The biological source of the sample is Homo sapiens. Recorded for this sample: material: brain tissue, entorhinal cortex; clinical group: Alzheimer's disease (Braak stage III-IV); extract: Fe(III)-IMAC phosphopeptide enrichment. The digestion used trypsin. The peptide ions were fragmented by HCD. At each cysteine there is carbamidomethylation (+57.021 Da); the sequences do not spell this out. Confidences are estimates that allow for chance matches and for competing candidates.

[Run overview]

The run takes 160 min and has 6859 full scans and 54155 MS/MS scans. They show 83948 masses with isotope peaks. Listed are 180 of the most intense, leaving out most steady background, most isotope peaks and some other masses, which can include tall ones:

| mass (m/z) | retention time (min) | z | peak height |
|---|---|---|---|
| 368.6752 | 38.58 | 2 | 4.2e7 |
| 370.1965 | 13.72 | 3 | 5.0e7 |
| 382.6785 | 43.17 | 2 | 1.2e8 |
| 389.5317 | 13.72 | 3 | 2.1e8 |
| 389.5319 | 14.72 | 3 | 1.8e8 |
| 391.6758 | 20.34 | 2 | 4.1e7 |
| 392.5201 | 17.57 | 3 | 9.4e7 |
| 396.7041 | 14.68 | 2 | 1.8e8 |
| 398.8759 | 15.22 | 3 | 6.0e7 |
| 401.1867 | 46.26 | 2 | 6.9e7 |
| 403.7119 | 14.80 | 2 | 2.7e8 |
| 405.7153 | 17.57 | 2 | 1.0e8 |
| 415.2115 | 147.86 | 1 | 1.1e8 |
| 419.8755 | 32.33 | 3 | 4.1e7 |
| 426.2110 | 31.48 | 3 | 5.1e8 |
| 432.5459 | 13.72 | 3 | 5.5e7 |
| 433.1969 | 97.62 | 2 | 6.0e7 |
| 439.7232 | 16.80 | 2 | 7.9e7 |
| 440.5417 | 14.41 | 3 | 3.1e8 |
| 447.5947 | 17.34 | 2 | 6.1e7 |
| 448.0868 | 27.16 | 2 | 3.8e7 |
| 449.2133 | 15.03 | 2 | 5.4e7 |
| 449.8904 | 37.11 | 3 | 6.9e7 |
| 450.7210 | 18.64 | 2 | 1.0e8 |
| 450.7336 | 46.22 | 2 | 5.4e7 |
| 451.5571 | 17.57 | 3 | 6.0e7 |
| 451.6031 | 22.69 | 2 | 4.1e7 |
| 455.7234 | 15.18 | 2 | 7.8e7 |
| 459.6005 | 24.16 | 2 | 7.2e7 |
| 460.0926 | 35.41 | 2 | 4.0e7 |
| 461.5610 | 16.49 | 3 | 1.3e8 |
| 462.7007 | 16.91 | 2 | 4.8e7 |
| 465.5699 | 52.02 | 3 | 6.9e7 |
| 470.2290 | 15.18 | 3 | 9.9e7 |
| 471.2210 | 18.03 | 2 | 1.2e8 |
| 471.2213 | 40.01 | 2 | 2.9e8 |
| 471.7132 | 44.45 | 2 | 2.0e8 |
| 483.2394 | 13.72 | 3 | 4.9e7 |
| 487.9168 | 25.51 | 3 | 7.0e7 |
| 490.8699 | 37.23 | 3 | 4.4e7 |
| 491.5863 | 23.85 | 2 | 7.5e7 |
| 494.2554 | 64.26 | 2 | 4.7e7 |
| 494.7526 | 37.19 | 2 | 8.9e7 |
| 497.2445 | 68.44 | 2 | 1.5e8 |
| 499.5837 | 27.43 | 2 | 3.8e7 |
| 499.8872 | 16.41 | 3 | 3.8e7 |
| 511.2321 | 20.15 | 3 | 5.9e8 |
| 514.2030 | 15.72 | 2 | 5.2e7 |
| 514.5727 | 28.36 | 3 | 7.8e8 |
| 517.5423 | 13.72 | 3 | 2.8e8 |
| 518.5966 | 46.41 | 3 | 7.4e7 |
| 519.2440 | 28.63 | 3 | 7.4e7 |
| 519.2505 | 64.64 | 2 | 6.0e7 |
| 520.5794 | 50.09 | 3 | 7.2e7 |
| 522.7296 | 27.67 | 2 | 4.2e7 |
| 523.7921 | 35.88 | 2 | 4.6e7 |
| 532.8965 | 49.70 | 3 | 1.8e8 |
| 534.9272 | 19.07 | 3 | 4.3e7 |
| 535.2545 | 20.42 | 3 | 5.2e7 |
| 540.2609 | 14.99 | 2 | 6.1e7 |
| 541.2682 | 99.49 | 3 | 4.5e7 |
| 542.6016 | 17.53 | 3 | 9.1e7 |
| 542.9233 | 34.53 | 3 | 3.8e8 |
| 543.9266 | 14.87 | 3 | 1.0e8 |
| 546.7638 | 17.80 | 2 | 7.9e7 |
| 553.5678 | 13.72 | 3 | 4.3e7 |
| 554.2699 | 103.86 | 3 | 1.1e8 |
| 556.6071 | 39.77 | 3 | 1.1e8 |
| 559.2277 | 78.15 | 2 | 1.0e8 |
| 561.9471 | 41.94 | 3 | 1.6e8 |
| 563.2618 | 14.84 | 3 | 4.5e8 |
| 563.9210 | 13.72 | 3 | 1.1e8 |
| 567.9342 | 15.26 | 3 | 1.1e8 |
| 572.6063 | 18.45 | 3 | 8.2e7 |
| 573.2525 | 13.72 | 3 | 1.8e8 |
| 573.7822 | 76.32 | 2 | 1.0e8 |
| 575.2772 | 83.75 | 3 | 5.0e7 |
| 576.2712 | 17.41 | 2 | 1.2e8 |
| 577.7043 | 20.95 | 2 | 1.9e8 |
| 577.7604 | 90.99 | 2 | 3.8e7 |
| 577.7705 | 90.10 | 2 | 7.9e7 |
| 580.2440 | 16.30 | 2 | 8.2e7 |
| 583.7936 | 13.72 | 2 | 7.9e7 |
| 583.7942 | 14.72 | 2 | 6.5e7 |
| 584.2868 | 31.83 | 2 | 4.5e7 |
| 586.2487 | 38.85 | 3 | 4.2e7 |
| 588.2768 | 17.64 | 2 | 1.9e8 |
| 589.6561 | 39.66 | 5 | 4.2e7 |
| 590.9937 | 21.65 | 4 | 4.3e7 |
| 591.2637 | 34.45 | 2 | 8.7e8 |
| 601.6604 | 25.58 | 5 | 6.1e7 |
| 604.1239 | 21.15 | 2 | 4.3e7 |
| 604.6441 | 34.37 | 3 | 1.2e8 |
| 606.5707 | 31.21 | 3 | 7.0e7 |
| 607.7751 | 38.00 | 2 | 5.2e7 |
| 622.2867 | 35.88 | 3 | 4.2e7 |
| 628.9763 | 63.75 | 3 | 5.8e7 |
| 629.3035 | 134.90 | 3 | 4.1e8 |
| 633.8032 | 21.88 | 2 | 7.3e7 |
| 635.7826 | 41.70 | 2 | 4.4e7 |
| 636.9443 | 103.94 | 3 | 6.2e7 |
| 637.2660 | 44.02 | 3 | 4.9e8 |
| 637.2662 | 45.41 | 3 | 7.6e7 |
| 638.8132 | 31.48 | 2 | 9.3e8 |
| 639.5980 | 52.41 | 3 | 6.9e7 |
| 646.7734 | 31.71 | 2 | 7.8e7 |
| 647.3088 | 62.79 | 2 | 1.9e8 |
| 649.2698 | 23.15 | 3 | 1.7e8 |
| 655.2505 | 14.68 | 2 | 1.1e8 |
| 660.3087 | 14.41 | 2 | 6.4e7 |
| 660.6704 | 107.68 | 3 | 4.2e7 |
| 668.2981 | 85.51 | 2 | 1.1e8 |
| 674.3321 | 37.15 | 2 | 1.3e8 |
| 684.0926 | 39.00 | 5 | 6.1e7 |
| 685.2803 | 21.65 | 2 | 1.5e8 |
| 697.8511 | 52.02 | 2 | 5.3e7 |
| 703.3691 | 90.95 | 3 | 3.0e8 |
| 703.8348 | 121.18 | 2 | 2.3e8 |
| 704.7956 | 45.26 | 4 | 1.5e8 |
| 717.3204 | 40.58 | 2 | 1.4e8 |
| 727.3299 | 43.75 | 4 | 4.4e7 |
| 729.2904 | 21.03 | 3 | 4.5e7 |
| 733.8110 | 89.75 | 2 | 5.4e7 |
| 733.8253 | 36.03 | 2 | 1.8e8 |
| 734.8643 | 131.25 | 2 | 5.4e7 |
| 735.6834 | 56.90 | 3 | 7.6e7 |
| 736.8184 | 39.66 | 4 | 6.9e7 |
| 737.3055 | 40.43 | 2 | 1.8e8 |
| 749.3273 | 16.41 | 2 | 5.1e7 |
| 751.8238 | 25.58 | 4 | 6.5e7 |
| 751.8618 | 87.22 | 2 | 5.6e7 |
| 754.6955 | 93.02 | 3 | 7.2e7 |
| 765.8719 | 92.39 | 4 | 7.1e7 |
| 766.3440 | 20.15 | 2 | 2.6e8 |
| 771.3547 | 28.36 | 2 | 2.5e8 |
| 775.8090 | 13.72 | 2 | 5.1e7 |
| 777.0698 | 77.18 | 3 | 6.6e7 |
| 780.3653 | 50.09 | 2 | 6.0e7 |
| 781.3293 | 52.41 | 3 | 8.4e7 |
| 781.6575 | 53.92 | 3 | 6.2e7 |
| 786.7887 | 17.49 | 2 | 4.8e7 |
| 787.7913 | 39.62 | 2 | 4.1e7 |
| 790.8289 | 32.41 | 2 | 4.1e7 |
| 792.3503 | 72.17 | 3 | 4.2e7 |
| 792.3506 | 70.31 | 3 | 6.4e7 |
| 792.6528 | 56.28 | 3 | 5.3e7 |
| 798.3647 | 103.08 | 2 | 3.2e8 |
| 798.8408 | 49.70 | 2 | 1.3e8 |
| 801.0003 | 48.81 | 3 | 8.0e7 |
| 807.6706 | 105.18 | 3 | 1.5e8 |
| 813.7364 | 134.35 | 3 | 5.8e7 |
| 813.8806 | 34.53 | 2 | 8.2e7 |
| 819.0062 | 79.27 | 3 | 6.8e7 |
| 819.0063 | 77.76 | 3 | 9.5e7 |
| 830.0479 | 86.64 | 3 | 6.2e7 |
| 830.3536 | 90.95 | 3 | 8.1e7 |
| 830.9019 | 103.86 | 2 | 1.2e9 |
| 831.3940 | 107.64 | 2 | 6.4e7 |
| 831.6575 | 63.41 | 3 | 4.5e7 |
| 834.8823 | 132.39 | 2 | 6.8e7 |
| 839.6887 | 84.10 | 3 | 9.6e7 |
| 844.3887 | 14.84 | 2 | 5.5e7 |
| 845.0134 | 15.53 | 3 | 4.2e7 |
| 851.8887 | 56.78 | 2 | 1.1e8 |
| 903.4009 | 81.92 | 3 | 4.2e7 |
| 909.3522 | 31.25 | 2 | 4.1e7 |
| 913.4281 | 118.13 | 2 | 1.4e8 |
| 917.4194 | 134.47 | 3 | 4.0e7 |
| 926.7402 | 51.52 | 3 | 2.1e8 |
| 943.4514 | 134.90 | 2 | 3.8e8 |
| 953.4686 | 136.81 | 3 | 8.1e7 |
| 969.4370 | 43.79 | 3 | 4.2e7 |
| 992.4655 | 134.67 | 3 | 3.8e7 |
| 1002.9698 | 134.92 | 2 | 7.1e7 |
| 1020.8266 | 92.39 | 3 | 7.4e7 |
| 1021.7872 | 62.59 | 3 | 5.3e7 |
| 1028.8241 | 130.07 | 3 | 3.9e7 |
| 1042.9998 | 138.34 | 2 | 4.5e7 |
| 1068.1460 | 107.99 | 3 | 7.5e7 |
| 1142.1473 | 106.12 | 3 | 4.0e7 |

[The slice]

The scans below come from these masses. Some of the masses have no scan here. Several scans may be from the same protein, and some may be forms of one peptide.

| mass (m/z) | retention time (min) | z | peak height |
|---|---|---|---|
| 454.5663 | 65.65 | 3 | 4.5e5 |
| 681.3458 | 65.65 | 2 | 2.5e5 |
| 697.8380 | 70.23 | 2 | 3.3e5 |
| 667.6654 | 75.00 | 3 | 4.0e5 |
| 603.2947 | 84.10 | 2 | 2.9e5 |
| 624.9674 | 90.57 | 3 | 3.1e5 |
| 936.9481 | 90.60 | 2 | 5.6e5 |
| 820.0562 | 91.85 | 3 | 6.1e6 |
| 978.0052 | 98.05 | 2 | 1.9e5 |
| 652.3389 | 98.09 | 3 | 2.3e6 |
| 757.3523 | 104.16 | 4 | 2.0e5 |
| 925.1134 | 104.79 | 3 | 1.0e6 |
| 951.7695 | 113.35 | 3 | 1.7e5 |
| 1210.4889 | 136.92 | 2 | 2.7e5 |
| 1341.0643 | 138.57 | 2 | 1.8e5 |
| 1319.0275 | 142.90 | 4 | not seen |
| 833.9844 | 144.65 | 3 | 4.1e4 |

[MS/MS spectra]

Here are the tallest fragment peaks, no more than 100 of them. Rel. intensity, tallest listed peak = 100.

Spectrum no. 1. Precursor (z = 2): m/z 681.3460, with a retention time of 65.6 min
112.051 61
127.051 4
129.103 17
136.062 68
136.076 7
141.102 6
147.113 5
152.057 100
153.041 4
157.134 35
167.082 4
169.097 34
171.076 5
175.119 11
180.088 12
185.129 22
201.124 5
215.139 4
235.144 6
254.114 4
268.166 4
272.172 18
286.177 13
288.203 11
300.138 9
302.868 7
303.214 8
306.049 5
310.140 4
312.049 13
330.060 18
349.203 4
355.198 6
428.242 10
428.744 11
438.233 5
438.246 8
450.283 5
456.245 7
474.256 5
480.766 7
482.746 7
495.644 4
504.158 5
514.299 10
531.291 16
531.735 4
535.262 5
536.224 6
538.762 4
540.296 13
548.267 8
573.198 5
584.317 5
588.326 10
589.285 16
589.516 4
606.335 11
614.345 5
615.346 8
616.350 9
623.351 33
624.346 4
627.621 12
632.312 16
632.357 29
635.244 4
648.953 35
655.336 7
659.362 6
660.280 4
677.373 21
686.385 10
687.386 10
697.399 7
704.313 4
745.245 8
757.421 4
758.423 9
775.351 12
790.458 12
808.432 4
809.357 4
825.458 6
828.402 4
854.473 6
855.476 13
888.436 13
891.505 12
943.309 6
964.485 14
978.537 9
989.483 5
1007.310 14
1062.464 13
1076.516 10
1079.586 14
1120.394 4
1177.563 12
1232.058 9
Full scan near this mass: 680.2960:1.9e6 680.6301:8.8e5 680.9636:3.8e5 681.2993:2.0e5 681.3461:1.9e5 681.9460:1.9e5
Rank 1: AITSTLASS(ph)FKR
Assignment confidence: 55%
Alternatives: AITSTLAS(ph)SFKR 45%
Source protein: Isoform 4 of Glutamate receptor ionotropic, NMDA 1 (GRIN1, Q05586-4) (or a close relative)
Fragment assignments (best match): 157.134 is a2; 175.119 is y1; 185.129 is b2; 268.166 is b3-H2O; 286.177 is b3; 303.214 is y2; 355.198 is b4-H2O; 450.283 is y3; 456.245 is b5-H2O; 474.256 is b5; 538.762 is y9++; 540.296 is y10-H3PO4++; 589.285 is y10++; 606.335 is y5-H3PO4; 632.357 is p-H3PO4++; 677.373 is y6-H3PO4; 704.313 is y5; 775.351 is y6; 790.458 is y7-H3PO4; 888.436 is y7; 891.505 is y8-H3PO4; 978.537 is y9-H3PO4; 989.483 is y8; 1076.516 is y9; 1079.586 is y10-H3PO4; 1177.563 is y10

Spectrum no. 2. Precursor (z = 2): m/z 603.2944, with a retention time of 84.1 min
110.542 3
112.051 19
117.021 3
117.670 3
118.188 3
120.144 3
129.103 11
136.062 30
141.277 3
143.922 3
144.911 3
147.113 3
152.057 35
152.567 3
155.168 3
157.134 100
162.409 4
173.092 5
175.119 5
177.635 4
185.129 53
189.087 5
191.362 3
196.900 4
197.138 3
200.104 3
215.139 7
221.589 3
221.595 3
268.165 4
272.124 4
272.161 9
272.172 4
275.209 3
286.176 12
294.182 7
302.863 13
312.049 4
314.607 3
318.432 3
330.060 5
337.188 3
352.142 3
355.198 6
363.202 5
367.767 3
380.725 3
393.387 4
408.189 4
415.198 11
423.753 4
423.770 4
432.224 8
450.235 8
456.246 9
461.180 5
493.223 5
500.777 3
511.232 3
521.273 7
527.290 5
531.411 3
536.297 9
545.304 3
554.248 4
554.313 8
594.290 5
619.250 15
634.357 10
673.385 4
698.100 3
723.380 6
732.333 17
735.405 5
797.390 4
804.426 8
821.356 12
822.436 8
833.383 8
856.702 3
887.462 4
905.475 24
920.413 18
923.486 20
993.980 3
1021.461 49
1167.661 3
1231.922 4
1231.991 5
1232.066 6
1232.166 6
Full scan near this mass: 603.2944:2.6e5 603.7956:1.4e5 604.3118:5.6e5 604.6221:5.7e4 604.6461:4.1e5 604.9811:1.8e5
Rank 1: AITSTLASS(ph)FK
Assignment confidence: 98%
Source protein: Isoform 4 of Glutamate receptor ionotropic, NMDA 1 (GRIN1, Q05586-4) (or a close relative)
Fragment assignments: 129.103 is y1-H2O; 147.113 is y1; 157.134 is a2; 185.129 is b2; 189.087 is TS internal; 215.139 is IT internal; 268.165 is b3-H2O; 272.161 is LAS internal; 286.176 is b3; 294.182 is y2; 355.198 is b4-H2O; 363.202 is y3-H3PO4; 408.189 is y7-H2O++; 450.235 is y4-H3PO4; 456.246 is b5-H2O; 461.180 is y3; 511.232 is y9++; 521.273 is y5-H3PO4; 594.290 is p-H2O++; 619.250 is y5; 634.357 is y6-H3PO4; 732.333 is y6; 735.405 is y7-H3PO4; 822.436 is y8-H3PO4; 833.383 is y7; 920.413 is y8; 923.486 is y9-H3PO4; 1021.461 is y9

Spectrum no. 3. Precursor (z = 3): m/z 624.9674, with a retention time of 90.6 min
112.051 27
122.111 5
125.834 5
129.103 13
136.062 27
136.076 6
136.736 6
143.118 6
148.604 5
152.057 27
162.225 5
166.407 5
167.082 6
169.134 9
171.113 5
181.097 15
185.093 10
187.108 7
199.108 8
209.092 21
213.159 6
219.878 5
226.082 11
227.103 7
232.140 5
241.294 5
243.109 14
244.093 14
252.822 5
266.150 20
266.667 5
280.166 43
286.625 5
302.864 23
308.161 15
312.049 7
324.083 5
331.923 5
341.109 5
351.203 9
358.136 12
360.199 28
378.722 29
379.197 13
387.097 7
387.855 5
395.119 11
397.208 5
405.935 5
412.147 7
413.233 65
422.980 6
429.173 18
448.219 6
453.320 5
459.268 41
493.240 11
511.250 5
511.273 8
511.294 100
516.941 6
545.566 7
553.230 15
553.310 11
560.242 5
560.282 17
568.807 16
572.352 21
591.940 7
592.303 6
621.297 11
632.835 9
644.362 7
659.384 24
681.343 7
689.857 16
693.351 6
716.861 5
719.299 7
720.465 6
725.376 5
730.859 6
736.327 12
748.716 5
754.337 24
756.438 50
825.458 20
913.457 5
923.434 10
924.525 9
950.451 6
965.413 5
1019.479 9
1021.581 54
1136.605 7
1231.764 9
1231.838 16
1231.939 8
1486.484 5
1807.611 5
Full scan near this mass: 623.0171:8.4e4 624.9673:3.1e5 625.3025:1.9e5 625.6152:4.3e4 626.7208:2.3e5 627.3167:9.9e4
Rank 1: EPVANQDPVS(ph)PSLVQGR
Assignment confidence: 99%
Source protein: Muscarinic acetylcholine receptor M2 (CHRM2, P08172)
Fragment assignments: 143.118 is VA-CO internal; 167.082 is PS-H2O internal; 171.113 is VA internal; 185.093 is PS internal; 199.108 is a2; 209.092 is b2-H2O; 213.159 is LV internal; 227.103 is b2; 232.140 is y2; 243.109 is NQ internal; 244.093 is QD internal; 308.161 is b3-H2O; 358.136 is NQD internal; 360.199 is y3; 378.722 is y7++; 379.197 is b4-H2O; 397.208 is b4; 413.233 is y8-H3PO4++; 429.173 is ANQD internal; 459.268 is y4; 493.240 is b5-H2O; 511.250 is b5; 511.294 is y10-H3PO4++; 560.282 is y10++; 568.807 is y11-H3PO4++; 572.352 is y5; 592.303 is p-H3PO4+++; 621.297 is b6-H2O; 632.835 is y12-H3PO4++; 659.384 is y6; 689.857 is y13-H3PO4++; 725.376 is y14-H3PO4++; 736.327 is b7-H2O; 754.337 is b7; 756.438 is y7; 825.458 is y8-H3PO4; 923.434 is y8; 924.525 is y9-H3PO4; 950.451 is b9; 1019.479 is b10-H3PO4; 1021.581 is y10-H3PO4; 1136.605 is y11-H3PO4

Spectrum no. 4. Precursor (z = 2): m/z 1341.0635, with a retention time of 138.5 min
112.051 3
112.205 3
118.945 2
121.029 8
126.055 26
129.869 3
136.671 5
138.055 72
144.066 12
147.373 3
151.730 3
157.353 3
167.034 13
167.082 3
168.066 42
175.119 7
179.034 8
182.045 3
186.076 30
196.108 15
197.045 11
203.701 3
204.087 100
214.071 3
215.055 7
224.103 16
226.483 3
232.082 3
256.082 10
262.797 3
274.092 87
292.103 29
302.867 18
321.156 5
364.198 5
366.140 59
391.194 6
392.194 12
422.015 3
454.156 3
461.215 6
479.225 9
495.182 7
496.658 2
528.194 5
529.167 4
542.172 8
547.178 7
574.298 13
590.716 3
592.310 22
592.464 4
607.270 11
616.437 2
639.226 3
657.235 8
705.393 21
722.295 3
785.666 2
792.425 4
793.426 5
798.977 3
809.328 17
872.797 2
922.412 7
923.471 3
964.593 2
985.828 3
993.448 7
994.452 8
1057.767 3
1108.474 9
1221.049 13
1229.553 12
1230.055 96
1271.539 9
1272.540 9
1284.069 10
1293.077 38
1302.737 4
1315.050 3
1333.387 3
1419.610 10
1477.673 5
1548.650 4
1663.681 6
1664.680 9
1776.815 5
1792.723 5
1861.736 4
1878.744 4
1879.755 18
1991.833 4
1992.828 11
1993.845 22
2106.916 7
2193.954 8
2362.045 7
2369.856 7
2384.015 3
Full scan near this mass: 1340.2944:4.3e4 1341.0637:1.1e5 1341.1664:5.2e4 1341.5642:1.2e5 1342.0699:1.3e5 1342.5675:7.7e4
Rank 1: GSPPAS(ph)ILSEDEFYDALSDSESER
Assignment confidence: 60%
Alternatives: GS(ph)PPASILSEDEFYDALSDSESER 25%
Source protein: Oxysterol-binding protein-related protein 1 (OSBPL1A, Q9BXW6)
Fragment assignments (best match): 175.119 is y1; 224.103 is b3-H2O; 321.156 is b4-H2O; 391.194 is y3; 392.194 is b5-H2O; 479.225 is b6-H3PO4; 592.310 is b7-H3PO4; 607.270 is y5; 705.393 is b8-H3PO4; 722.295 is y6; 792.425 is b9-H3PO4; 809.328 is y7; 922.412 is y8; 993.448 is y9; 994.452 is y9 M+1; 1108.474 is y10; 1271.539 is y11; 1272.540 is y11 M+1; 1861.736 is y16-NH3; 1878.744 is y16; 1991.833 is y17

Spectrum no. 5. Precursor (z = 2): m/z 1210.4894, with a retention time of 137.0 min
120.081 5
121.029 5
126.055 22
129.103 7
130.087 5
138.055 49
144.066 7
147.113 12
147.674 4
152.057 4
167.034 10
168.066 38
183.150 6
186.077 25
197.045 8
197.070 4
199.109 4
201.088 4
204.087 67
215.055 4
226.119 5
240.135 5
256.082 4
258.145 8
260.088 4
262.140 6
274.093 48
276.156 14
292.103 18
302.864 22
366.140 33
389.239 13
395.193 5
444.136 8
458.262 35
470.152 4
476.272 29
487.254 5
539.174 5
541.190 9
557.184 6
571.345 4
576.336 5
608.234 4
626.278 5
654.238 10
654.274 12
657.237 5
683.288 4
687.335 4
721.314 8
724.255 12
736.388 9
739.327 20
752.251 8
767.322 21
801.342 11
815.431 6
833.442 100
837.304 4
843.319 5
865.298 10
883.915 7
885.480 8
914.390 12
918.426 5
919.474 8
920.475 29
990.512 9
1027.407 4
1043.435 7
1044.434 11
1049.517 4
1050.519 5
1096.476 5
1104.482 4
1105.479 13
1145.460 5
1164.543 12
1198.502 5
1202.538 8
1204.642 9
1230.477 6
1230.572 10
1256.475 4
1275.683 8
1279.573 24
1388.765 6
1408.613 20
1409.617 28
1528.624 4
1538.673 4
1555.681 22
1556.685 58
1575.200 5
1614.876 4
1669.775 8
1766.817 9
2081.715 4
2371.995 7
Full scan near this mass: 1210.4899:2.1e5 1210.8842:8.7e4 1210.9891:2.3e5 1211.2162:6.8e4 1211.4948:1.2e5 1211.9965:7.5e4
Rank 1: (ac)-ASGDDS(ph)PIFEDDESPPYSLEK
Assignment confidence: 98%
Source protein: Isoform 3 of Fas apoptotic inhibitory molecule 1 (FAIM, Q9NVQ4-3)
Fragment assignments: 120.081 is immonium F; 129.103 is y1-H2O; 130.087 is y1-NH3; 147.113 is y1; 201.088 is b2; 258.145 is y2-H2O; 260.088 is SGD internal; 276.156 is y2; 389.239 is y3; 458.262 is y4-H2O; 470.152 is b5-H2O; 476.272 is y4; 487.254 is PIFE internal; 557.184 is b6-H3PO4; 654.238 is b7-H3PO4; 687.335 is PPYSLE internal; 736.388 is y6; 767.322 is b8-H3PO4; 815.431 is y7-H2O; 833.442 is y7; 837.304 is a8; 865.298 is b8; 914.390 is b9-H3PO4; 920.475 is y8; 1043.435 is b10-H3PO4; 1049.517 is y9; 1050.519 is y9 M+1; 1145.460 is y20-NH3++; 1164.543 is y10; 1279.573 is y11; 1408.613 is y12; 1409.617 is y12 M+1; 1555.681 is y13

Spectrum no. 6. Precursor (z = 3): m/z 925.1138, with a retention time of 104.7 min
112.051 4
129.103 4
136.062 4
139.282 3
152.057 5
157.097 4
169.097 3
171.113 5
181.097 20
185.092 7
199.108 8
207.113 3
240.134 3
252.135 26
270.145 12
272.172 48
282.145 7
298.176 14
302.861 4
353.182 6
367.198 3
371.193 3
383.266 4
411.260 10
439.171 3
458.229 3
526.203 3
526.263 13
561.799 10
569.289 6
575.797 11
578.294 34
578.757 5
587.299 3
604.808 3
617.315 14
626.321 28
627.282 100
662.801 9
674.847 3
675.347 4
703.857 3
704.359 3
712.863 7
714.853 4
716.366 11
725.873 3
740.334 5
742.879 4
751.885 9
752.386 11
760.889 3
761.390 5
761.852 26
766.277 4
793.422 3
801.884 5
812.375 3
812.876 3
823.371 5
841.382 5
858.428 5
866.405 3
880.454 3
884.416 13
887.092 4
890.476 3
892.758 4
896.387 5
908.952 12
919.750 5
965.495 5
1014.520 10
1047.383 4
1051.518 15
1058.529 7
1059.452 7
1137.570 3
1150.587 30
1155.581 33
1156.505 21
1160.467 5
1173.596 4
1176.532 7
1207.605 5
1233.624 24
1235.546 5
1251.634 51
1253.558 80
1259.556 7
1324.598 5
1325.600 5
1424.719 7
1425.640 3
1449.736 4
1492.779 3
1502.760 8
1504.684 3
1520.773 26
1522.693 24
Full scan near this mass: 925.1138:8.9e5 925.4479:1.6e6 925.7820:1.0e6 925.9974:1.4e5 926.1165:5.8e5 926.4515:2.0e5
Rank 1: SPLLSASHSGNVTPTAPPYLQESS(ph)PR
Assignment confidence: 98%
Source protein: Type 2 phosphatidylinositol 4,5-bisphosphate 4-phosphatase (PIP4P2, Q8N4L2)
Fragment assignments: 157.097 is a2; 169.097 is AP internal; 171.113 is TP-CO internal; 181.097 is TP-H2O internal; 185.092 is b2; 199.108 is TP internal; 252.135 is PTA-H2O internal; 270.145 is PTA internal; 272.172 is y2; 298.176 is b3; 353.182 is LQE-H2O internal; 367.198 is PTAP internal; 371.193 is LQE internal; 383.266 is a4; 411.260 is b4; 439.171 is y3; 526.203 is y4; 526.263 is b11++; 575.797 is b12++; 578.294 is y10-H3PO4++; 578.757 is y9++; 617.315 is b13-H2O++; 626.321 is b13++; 627.282 is y10++; 662.801 is y11++; 674.847 is b14++; 675.347 is b14++ M+1; 712.863 is y13-H3PO4++; 716.366 is b15-H2O++; 751.885 is b16-H2O++; 752.386 is b16-H2O++ M+1; 760.889 is b16++; 761.390 is b16++ M+1; 761.852 is y13++; 766.277 is y6-NH3; 793.422 is b8; 812.375 is y14++; 812.876 is y14++ M+1; 880.454 is b9; 896.387 is y7; 1051.518 is b11; 1058.529 is y9-H3PO4; 1059.452 is y8; 1150.587 is b12; 1155.581 is y10-H3PO4; 1156.505 is y9; 1233.624 is b13-H2O; 1235.546 is y10-H2O; 1251.634 is b13; 1253.558 is y10; 1324.598 is y11; 1325.600 is y11 M+1; 1424.719 is y13-H3PO4; 1425.640 is y12; 1449.736 is b15; 1492.779 is a16; 1502.760 is b16-H2O; 1504.684 is y13-H2O; 1520.773 is b16; 1522.693 is y13

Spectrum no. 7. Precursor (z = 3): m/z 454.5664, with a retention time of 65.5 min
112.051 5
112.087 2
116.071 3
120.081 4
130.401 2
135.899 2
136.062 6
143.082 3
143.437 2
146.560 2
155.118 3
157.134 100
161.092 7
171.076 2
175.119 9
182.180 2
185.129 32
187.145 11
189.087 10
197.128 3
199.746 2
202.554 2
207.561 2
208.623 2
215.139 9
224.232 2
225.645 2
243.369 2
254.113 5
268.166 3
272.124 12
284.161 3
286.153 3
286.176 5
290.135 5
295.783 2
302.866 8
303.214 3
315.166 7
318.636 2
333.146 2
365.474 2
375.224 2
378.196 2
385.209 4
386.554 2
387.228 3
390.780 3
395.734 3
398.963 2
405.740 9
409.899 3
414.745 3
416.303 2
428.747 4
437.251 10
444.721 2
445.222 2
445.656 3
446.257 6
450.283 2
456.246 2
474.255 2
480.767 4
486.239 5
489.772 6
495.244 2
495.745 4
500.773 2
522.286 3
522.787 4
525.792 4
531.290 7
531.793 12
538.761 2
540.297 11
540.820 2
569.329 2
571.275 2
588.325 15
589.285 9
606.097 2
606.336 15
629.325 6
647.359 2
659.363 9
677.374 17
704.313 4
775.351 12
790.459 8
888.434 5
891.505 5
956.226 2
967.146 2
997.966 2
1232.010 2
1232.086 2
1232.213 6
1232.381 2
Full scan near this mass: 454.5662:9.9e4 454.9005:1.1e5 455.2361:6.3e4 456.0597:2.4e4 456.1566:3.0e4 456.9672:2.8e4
Compared with scan 2, the neutral mass is about 156.10 Da heavier. Shared peaks include that scan's b2 and b3. Shifted by that mass, divided by the ion's charge: scan 2's y1 to 303.214 (y2 here), y2 to 450.283 (y3 here), y5 to 775.351 (y6 here), y6 to 888.434 (y7 here), y9++ to 589.285 (y10++ here).
Rank 1: AITSTLASS(ph)FKR
Assignment confidence: 50%
Alternatives: AITSTLAS(ph)SFKR 50%
Source protein: Isoform 4 of Glutamate receptor ionotropic, NMDA 1 (GRIN1, Q05586-4) (or a close relative)
Fragment assignments (best match): 112.087 is immonium R-NH3; 120.081 is immonium F; 157.134 is a2; 161.092 is TS-CO internal; 171.076 is TS-H2O internal; 175.119 is y1; 185.129 is b2; 187.145 is IT-CO internal; 189.087 is TS internal; 197.128 is IT-H2O internal; 215.139 is IT internal; 225.645 is y3++; 268.166 is b3-H2O; 272.124 is TST-H2O internal; 286.176 is b3; 290.135 is TST internal; 303.214 is y2; 395.734 is y7-H3PO4++; 444.721 is y7++; 446.257 is y8-H3PO4++; 450.283 is y3; 456.246 is b5-H2O; 474.255 is b5; 486.239 is y8-H2O++; 489.772 is y9-H3PO4++; 495.244 is y8++; 538.761 is y9++; 540.297 is y10-H3PO4++; 569.329 is b6-H2O; 589.285 is y10++; 606.336 is y5-H3PO4; 677.374 is y6-H3PO4; 704.313 is y5; 775.351 is y6; 790.459 is y7-H3PO4; 888.434 is y7; 891.505 is y8-H3PO4

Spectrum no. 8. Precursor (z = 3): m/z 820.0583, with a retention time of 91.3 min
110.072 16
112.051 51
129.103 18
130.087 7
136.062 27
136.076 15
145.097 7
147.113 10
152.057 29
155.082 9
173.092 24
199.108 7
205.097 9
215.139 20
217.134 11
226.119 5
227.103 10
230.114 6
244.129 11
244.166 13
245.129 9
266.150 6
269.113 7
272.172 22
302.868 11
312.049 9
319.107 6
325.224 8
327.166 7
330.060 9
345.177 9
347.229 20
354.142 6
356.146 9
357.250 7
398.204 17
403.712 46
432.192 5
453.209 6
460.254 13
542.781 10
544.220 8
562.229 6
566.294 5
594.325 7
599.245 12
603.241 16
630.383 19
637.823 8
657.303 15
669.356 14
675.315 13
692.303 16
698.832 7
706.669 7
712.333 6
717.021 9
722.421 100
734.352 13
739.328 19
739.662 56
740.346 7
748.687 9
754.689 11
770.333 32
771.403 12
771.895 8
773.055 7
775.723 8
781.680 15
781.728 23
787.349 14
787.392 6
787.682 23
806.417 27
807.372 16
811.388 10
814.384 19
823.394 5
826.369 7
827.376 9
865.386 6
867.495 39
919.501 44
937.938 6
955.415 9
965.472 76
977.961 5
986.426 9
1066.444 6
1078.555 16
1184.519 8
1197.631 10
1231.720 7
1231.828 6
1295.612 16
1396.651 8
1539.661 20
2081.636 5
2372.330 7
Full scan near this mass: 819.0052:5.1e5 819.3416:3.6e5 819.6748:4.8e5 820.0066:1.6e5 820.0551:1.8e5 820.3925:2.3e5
Rank 1: PGSSQLVHIPEETQENISTS(ph)PK
Assignment confidence: 65%
Alternatives: PGSSQLVHIPEETQENIS(ph)TSPK 25%; PGSSQLVHIPEETQENIST(ph)SPK 10%
Source protein: Phospholipid phosphatase-related protein type 4 (PLPPR4, Q7Z2D5)
Fragment assignments (best match): 110.072 is immonium H; 129.103 is y1-H2O; 130.087 is y1-NH3; 147.113 is y1; 155.082 is b2; 244.166 is y2; 356.146 is PEE internal; 403.712 is b8++; 460.254 is b9++; 599.245 is y5; 637.823 is b12++; 669.356 is b7; 712.333 is y6; 770.333 is y13++; 787.392 is p-H3PO4+++; 806.417 is b8; 814.384 is p-NH3+++; 826.369 is y7; 919.501 is b9; 955.415 is y8; 965.472 is b18-NH3++; 1066.444 is y9-NH3; 1184.519 is y10; 1539.661 is y13

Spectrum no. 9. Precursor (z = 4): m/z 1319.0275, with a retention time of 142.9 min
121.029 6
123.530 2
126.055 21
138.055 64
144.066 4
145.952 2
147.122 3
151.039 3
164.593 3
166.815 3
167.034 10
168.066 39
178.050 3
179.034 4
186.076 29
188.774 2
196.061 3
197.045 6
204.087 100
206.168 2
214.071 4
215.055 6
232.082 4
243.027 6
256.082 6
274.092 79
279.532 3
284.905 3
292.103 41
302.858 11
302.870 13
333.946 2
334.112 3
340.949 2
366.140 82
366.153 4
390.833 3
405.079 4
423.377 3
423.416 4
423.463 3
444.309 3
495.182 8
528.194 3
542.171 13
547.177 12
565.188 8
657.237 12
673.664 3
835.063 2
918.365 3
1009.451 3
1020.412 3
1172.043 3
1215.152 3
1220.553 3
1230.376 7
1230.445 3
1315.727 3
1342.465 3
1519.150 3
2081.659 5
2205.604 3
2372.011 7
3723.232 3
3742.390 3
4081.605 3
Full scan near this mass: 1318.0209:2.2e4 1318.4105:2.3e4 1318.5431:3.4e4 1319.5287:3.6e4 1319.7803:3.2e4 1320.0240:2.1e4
Rank 1: none found

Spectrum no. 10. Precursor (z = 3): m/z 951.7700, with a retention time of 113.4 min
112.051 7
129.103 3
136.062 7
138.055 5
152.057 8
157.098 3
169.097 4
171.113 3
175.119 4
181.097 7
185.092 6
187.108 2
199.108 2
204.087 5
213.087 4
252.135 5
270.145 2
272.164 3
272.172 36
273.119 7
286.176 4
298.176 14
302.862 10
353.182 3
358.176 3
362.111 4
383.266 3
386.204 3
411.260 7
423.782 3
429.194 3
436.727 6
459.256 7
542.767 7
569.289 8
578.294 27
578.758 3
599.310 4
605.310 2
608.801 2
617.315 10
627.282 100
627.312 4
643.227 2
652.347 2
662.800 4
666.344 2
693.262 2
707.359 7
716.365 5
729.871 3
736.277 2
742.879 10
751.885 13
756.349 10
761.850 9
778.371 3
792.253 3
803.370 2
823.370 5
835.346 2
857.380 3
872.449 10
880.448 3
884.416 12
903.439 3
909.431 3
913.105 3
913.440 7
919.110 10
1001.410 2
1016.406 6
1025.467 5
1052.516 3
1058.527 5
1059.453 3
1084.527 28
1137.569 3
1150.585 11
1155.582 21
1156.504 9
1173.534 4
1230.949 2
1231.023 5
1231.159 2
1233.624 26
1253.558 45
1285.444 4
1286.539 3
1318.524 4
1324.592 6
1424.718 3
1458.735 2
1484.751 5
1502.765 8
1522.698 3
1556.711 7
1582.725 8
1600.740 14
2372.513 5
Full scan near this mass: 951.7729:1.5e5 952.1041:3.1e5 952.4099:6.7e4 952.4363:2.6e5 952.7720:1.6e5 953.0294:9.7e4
Relative to scan 6, this peptide measures about 79.97 Da heavier. The peaks in common include that scan's y9, y9++, y10, y10++, y11, y11++, y13 and y13++. Shifted by that mass: scan 6's b16 to 1600.740.
Rank 1: SPLLSASHSGNVT(ph)PTAPPYLQESS(ph)PR
Assignment confidence: 80%
Alternatives: SPLLSASHSGNVT(ph)PTAPPYLQES(ph)SPR 10%
Source protein: Type 2 phosphatidylinositol 4,5-bisphosphate 4-phosphatase (PIP4P2, Q8N4L2)
Fragment assignments (best match): 157.098 is a2; 169.097 is AP internal; 171.113 is PT-CO internal; 175.119 is y1; 181.097 is PT-H2O internal; 185.092 is b2; 199.108 is PT internal; 252.135 is PTA-H2O internal; 270.145 is PTA internal; 272.172 is y2; 298.176 is b3; 358.176 is PPY internal; 383.266 is a4; 411.260 is b4; 578.294 is y10-H3PO4++; 578.758 is y9++; 617.315 is b13-H3PO4++; 627.282 is y10++; 627.312 is PTAPPY internal; 662.800 is y11++; 716.365 is b15-H3PO4++; 751.885 is b16-H3PO4++; 756.349 is b15-H2O++; 761.850 is y13++; 803.370 is y14-H3PO4++; 880.448 is b9; 919.110 is p-H3PO4+++; 1058.527 is y9-H3PO4; 1059.453 is y8; 1150.585 is b12; 1155.582 is y10-H3PO4; 1156.504 is y9; 1233.624 is b13-H3PO4; 1253.558 is y10; 1324.592 is y11; 1424.718 is y13-H3PO4; 1502.765 is b16-H3PO4; 1522.698 is y13; 1582.725 is b16-H2O; 1600.740 is b16

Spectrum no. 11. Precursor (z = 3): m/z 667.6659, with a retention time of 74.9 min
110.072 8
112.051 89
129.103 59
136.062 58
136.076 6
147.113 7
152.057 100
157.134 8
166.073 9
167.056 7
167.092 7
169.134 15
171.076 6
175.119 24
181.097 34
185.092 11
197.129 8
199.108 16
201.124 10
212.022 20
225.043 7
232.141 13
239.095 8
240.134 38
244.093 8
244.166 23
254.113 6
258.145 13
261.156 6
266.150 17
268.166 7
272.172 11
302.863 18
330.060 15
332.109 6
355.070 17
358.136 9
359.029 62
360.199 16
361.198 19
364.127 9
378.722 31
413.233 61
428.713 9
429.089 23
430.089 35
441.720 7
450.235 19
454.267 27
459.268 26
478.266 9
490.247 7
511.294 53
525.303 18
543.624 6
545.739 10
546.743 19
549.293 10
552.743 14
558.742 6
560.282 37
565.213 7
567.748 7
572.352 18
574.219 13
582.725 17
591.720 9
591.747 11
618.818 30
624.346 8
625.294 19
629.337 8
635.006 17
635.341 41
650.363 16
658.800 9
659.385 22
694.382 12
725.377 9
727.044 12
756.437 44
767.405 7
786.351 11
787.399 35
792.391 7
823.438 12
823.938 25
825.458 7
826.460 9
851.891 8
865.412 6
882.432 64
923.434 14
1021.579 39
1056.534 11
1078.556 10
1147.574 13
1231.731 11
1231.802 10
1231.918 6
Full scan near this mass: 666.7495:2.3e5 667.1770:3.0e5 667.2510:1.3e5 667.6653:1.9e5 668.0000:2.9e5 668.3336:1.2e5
Against scan 3, the neutral mass is about 128.10 Da heavier. Recurring here: that scan's y3, y4, y5, y6, y7, y7++, y8 and y10++. Moved by the same mass: scan 3's b4 to 525.303 (b5 here), b7 to 882.432 (b8 here), b9 to 1078.556 (b10 here).
Rank 1: KEPVANQDPVS(ph)PSLVQGR
Assignment confidence: 99%
Source protein: Muscarinic acetylcholine receptor M2 (CHRM2, P08172)
Fragment assignments: 175.119 is y1; 232.141 is y2; 240.134 is b2-H2O; 258.145 is b2; 268.166 is PVA internal; 358.136 is NQD internal; 360.199 is y3; 364.127 is PVS(ph) internal; 378.722 is y7++; 413.233 is y8-H3PO4++; 441.720 is b8++; 454.267 is b4; 459.268 is y4; 490.247 is b9++; 511.294 is y10-H3PO4++; 525.303 is b5; 560.282 is y10++; 572.352 is y5; 625.294 is PVANQD internal; 635.006 is p-H3PO4+++; 659.385 is y6; 725.377 is y14-H3PO4++; 756.437 is y7; 767.405 is b7; 823.438 is y16-H3PO4++; 825.458 is y8-H3PO4; 865.412 is b8-NH3; 882.432 is b8; 923.434 is y8; 1021.579 is y10-H3PO4; 1078.556 is b10; 1147.574 is b11-H3PO4

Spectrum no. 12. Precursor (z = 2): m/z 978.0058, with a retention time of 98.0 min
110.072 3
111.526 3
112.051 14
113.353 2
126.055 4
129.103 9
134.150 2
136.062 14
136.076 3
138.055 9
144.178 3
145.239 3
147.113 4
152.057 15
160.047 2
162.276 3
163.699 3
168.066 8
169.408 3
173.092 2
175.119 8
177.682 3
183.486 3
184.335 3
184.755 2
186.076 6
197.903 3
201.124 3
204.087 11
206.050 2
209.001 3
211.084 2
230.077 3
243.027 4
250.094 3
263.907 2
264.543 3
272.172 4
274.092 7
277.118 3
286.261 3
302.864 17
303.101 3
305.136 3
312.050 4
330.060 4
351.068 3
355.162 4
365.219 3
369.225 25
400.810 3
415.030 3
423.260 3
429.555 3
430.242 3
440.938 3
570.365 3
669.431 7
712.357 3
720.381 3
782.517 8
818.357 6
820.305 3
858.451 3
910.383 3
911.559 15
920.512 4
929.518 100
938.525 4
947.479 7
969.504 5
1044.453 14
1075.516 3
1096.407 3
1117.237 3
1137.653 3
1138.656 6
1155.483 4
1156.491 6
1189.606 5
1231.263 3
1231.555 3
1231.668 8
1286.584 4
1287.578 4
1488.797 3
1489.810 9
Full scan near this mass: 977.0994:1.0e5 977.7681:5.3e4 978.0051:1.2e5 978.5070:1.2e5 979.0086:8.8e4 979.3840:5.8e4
Rank 1: KLSLQVIEPEPGQS(ph)PPR
Assignment confidence: 99%
Source protein: Phospholipid phosphatase-related protein type 4 (PLPPR4, Q7Z2D5)
Fragment assignments: 175.119 is y1; 272.172 is y2; 369.225 is y3; 570.365 is b5; 669.431 is b6; 720.381 is y7-H3PO4; 782.517 is b7; 818.357 is y7; 911.559 is b8; 1044.453 is y9; 1075.516 is y10-H3PO4; 1137.653 is b10; 1155.483 is y10-H2O; 1286.584 is y11; 1287.578 is y11 M+1; 1488.797 is b14-H3PO4

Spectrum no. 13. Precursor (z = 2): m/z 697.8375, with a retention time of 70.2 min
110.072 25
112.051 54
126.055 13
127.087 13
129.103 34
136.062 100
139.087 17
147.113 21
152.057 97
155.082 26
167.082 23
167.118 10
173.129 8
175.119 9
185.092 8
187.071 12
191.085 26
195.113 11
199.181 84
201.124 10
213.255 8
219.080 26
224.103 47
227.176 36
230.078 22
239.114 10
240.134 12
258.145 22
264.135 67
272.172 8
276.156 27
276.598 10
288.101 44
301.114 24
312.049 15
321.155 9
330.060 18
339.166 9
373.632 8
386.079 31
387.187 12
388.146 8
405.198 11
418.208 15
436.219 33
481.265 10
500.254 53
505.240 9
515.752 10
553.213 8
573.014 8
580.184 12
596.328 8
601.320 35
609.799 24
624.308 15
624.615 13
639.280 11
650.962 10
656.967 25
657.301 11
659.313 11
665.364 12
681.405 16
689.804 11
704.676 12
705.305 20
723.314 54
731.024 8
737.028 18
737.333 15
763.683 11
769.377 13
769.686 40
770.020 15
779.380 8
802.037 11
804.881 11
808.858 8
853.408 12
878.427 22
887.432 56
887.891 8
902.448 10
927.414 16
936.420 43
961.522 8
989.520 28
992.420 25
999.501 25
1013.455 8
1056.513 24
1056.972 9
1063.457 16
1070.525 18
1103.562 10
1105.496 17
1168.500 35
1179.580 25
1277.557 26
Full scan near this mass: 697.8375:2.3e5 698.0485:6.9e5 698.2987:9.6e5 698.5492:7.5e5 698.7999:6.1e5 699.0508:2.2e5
Rank 1: LLGGTRT(ph)PINDAS
Assignment confidence: 75%
Alternatives: LLGGT(ph)RTPINDAS 15%
Source protein: Solute carrier family 35 member F6 (SLC35F6, Q8N357)
Fragment assignments (best match): 199.181 is a2; 227.176 is b2; 388.146 is y4-H2O; 596.328 is b12-H3PO4++; 609.799 is b11++; 681.405 is b7-H3PO4; 779.380 is b7; 961.522 is a9; 989.520 is b9; 1070.525 is y11-H3PO4; 1103.562 is b10; 1168.500 is y11

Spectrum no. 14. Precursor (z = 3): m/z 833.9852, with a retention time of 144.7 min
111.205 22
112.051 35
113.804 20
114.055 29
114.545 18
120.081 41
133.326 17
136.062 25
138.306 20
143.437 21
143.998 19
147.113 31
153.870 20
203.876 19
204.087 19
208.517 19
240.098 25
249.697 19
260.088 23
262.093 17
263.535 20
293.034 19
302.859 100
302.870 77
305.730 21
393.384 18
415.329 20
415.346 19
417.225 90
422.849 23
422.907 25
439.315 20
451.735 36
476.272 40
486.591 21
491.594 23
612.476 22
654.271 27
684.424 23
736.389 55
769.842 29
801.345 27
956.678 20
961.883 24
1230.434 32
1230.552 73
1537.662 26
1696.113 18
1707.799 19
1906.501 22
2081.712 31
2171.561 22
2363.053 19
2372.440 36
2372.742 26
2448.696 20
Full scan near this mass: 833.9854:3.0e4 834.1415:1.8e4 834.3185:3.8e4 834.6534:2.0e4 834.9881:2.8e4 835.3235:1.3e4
Compared with scan 5, the neutral mass is about 79.97 Da heavier. Recurring here: scan 5's y1, y4 and y6.
Rank 1: (ac)-ASGDDS(ph)PIFEDDES(ph)PPYSLEK
Assignment confidence: 75%
Alternatives: (ac)-AS(ph)GDDSPIFEDDES(ph)PPYSLEK 10%
Source protein: Isoform 3 of Fas apoptotic inhibitory molecule 1 (FAIM, Q9NVQ4-3)
Fragment assignments (best match): 114.055 is b1; 120.081 is immonium F; 147.113 is y1; 240.098 is b3-H2O; 260.088 is SGD internal; 417.225 is y7++; 451.735 is y8-H3PO4++; 476.272 is y4; 736.389 is y6; 1537.662 is y13-H3PO4

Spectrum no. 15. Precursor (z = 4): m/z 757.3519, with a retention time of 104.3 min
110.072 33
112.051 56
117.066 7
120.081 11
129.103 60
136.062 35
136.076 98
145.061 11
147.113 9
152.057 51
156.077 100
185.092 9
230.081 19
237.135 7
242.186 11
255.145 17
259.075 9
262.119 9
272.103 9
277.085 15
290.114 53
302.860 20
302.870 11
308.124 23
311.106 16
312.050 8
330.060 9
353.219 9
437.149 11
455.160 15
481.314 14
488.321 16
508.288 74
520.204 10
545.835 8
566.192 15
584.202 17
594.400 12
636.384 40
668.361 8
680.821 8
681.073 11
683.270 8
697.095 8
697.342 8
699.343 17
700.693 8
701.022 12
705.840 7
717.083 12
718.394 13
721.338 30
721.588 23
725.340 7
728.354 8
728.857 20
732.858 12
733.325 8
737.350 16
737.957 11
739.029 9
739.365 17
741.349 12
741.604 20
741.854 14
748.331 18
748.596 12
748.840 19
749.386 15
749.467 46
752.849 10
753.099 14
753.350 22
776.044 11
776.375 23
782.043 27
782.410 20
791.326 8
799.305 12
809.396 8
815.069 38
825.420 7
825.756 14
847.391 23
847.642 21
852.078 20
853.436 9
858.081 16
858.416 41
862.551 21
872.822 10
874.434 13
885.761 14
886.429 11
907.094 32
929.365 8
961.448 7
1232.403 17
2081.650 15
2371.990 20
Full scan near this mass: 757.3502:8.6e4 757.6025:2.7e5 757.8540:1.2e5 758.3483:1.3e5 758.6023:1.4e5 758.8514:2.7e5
Rank 1: none found

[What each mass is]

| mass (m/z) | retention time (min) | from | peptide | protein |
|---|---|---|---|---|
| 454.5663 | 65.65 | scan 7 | AITSTLASS(ph)FKR (site uncertain) | GRIN1 (or a close relative) |
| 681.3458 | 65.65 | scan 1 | AITSTLASS(ph)FKR (site uncertain) | GRIN1 (or a close relative) |
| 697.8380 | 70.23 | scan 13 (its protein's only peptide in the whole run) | LLGGTRT(ph)PINDAS (site uncertain) | SLC35F6 (rests on one peptide) |
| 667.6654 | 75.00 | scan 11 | KEPVANQDPVS(ph)PSLVQGR | CHRM2 |
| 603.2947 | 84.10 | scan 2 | AITSTLASS(ph)FK | GRIN1 (or a close relative) |
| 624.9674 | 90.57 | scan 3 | EPVANQDPVS(ph)PSLVQGR | CHRM2 |
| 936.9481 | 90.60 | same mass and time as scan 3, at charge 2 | EPVANQDPVS(ph)PSLVQGR | CHRM2 |
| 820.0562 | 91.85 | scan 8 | PGSSQLVHIPEETQENISTS(ph)PK (site uncertain) | PLPPR4 |
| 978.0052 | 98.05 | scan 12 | KLSLQVIEPEPGQS(ph)PPR | PLPPR4 |
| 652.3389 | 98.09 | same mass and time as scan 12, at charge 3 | KLSLQVIEPEPGQS(ph)PPR | PLPPR4 |
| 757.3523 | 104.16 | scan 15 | unknown | - |
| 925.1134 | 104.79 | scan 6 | SPLLSASHSGNVTPTAPPYLQESS(ph)PR | PIP4P2 |
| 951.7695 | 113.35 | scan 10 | SPLLSASHSGNVT(ph)PTAPPYLQESS(ph)PR (site uncertain) | PIP4P2 |
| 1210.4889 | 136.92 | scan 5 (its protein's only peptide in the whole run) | (ac)-ASGDDS(ph)PIFEDDESPPYSLEK | FAIM (rests on one peptide) |
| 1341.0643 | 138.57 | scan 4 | GSPPAS(ph)ILSEDEFYDALSDSESER (site uncertain) | OSBPL1A |
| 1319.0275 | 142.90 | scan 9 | unknown | - |
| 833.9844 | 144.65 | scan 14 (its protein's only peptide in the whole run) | (ac)-ASGDDS(ph)PIFEDDES(ph)PPYSLEK (site uncertain) | FAIM (rests on one peptide) |

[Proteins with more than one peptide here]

- Scans 1, 2 and 7: 2 peptides of Isoform 4 of Glutamate receptor ionotropic, NMDA 1 (GRIN1, Q05586-4). These scans cover residues 882-893 of its 922 residues. Each could also come from a close relative.
- Scans 3 and 11: 2 peptides of Muscarinic acetylcholine receptor M2 (CHRM2, P08172). These scans cover residues 222-239 of its 466 residues.
- Scans 8 and 12: 2 peptides of Phospholipid phosphatase-related protein type 4 (PLPPR4, Q7Z2D5). These scans cover residues 459-475 and 528-549 of its 763 residues.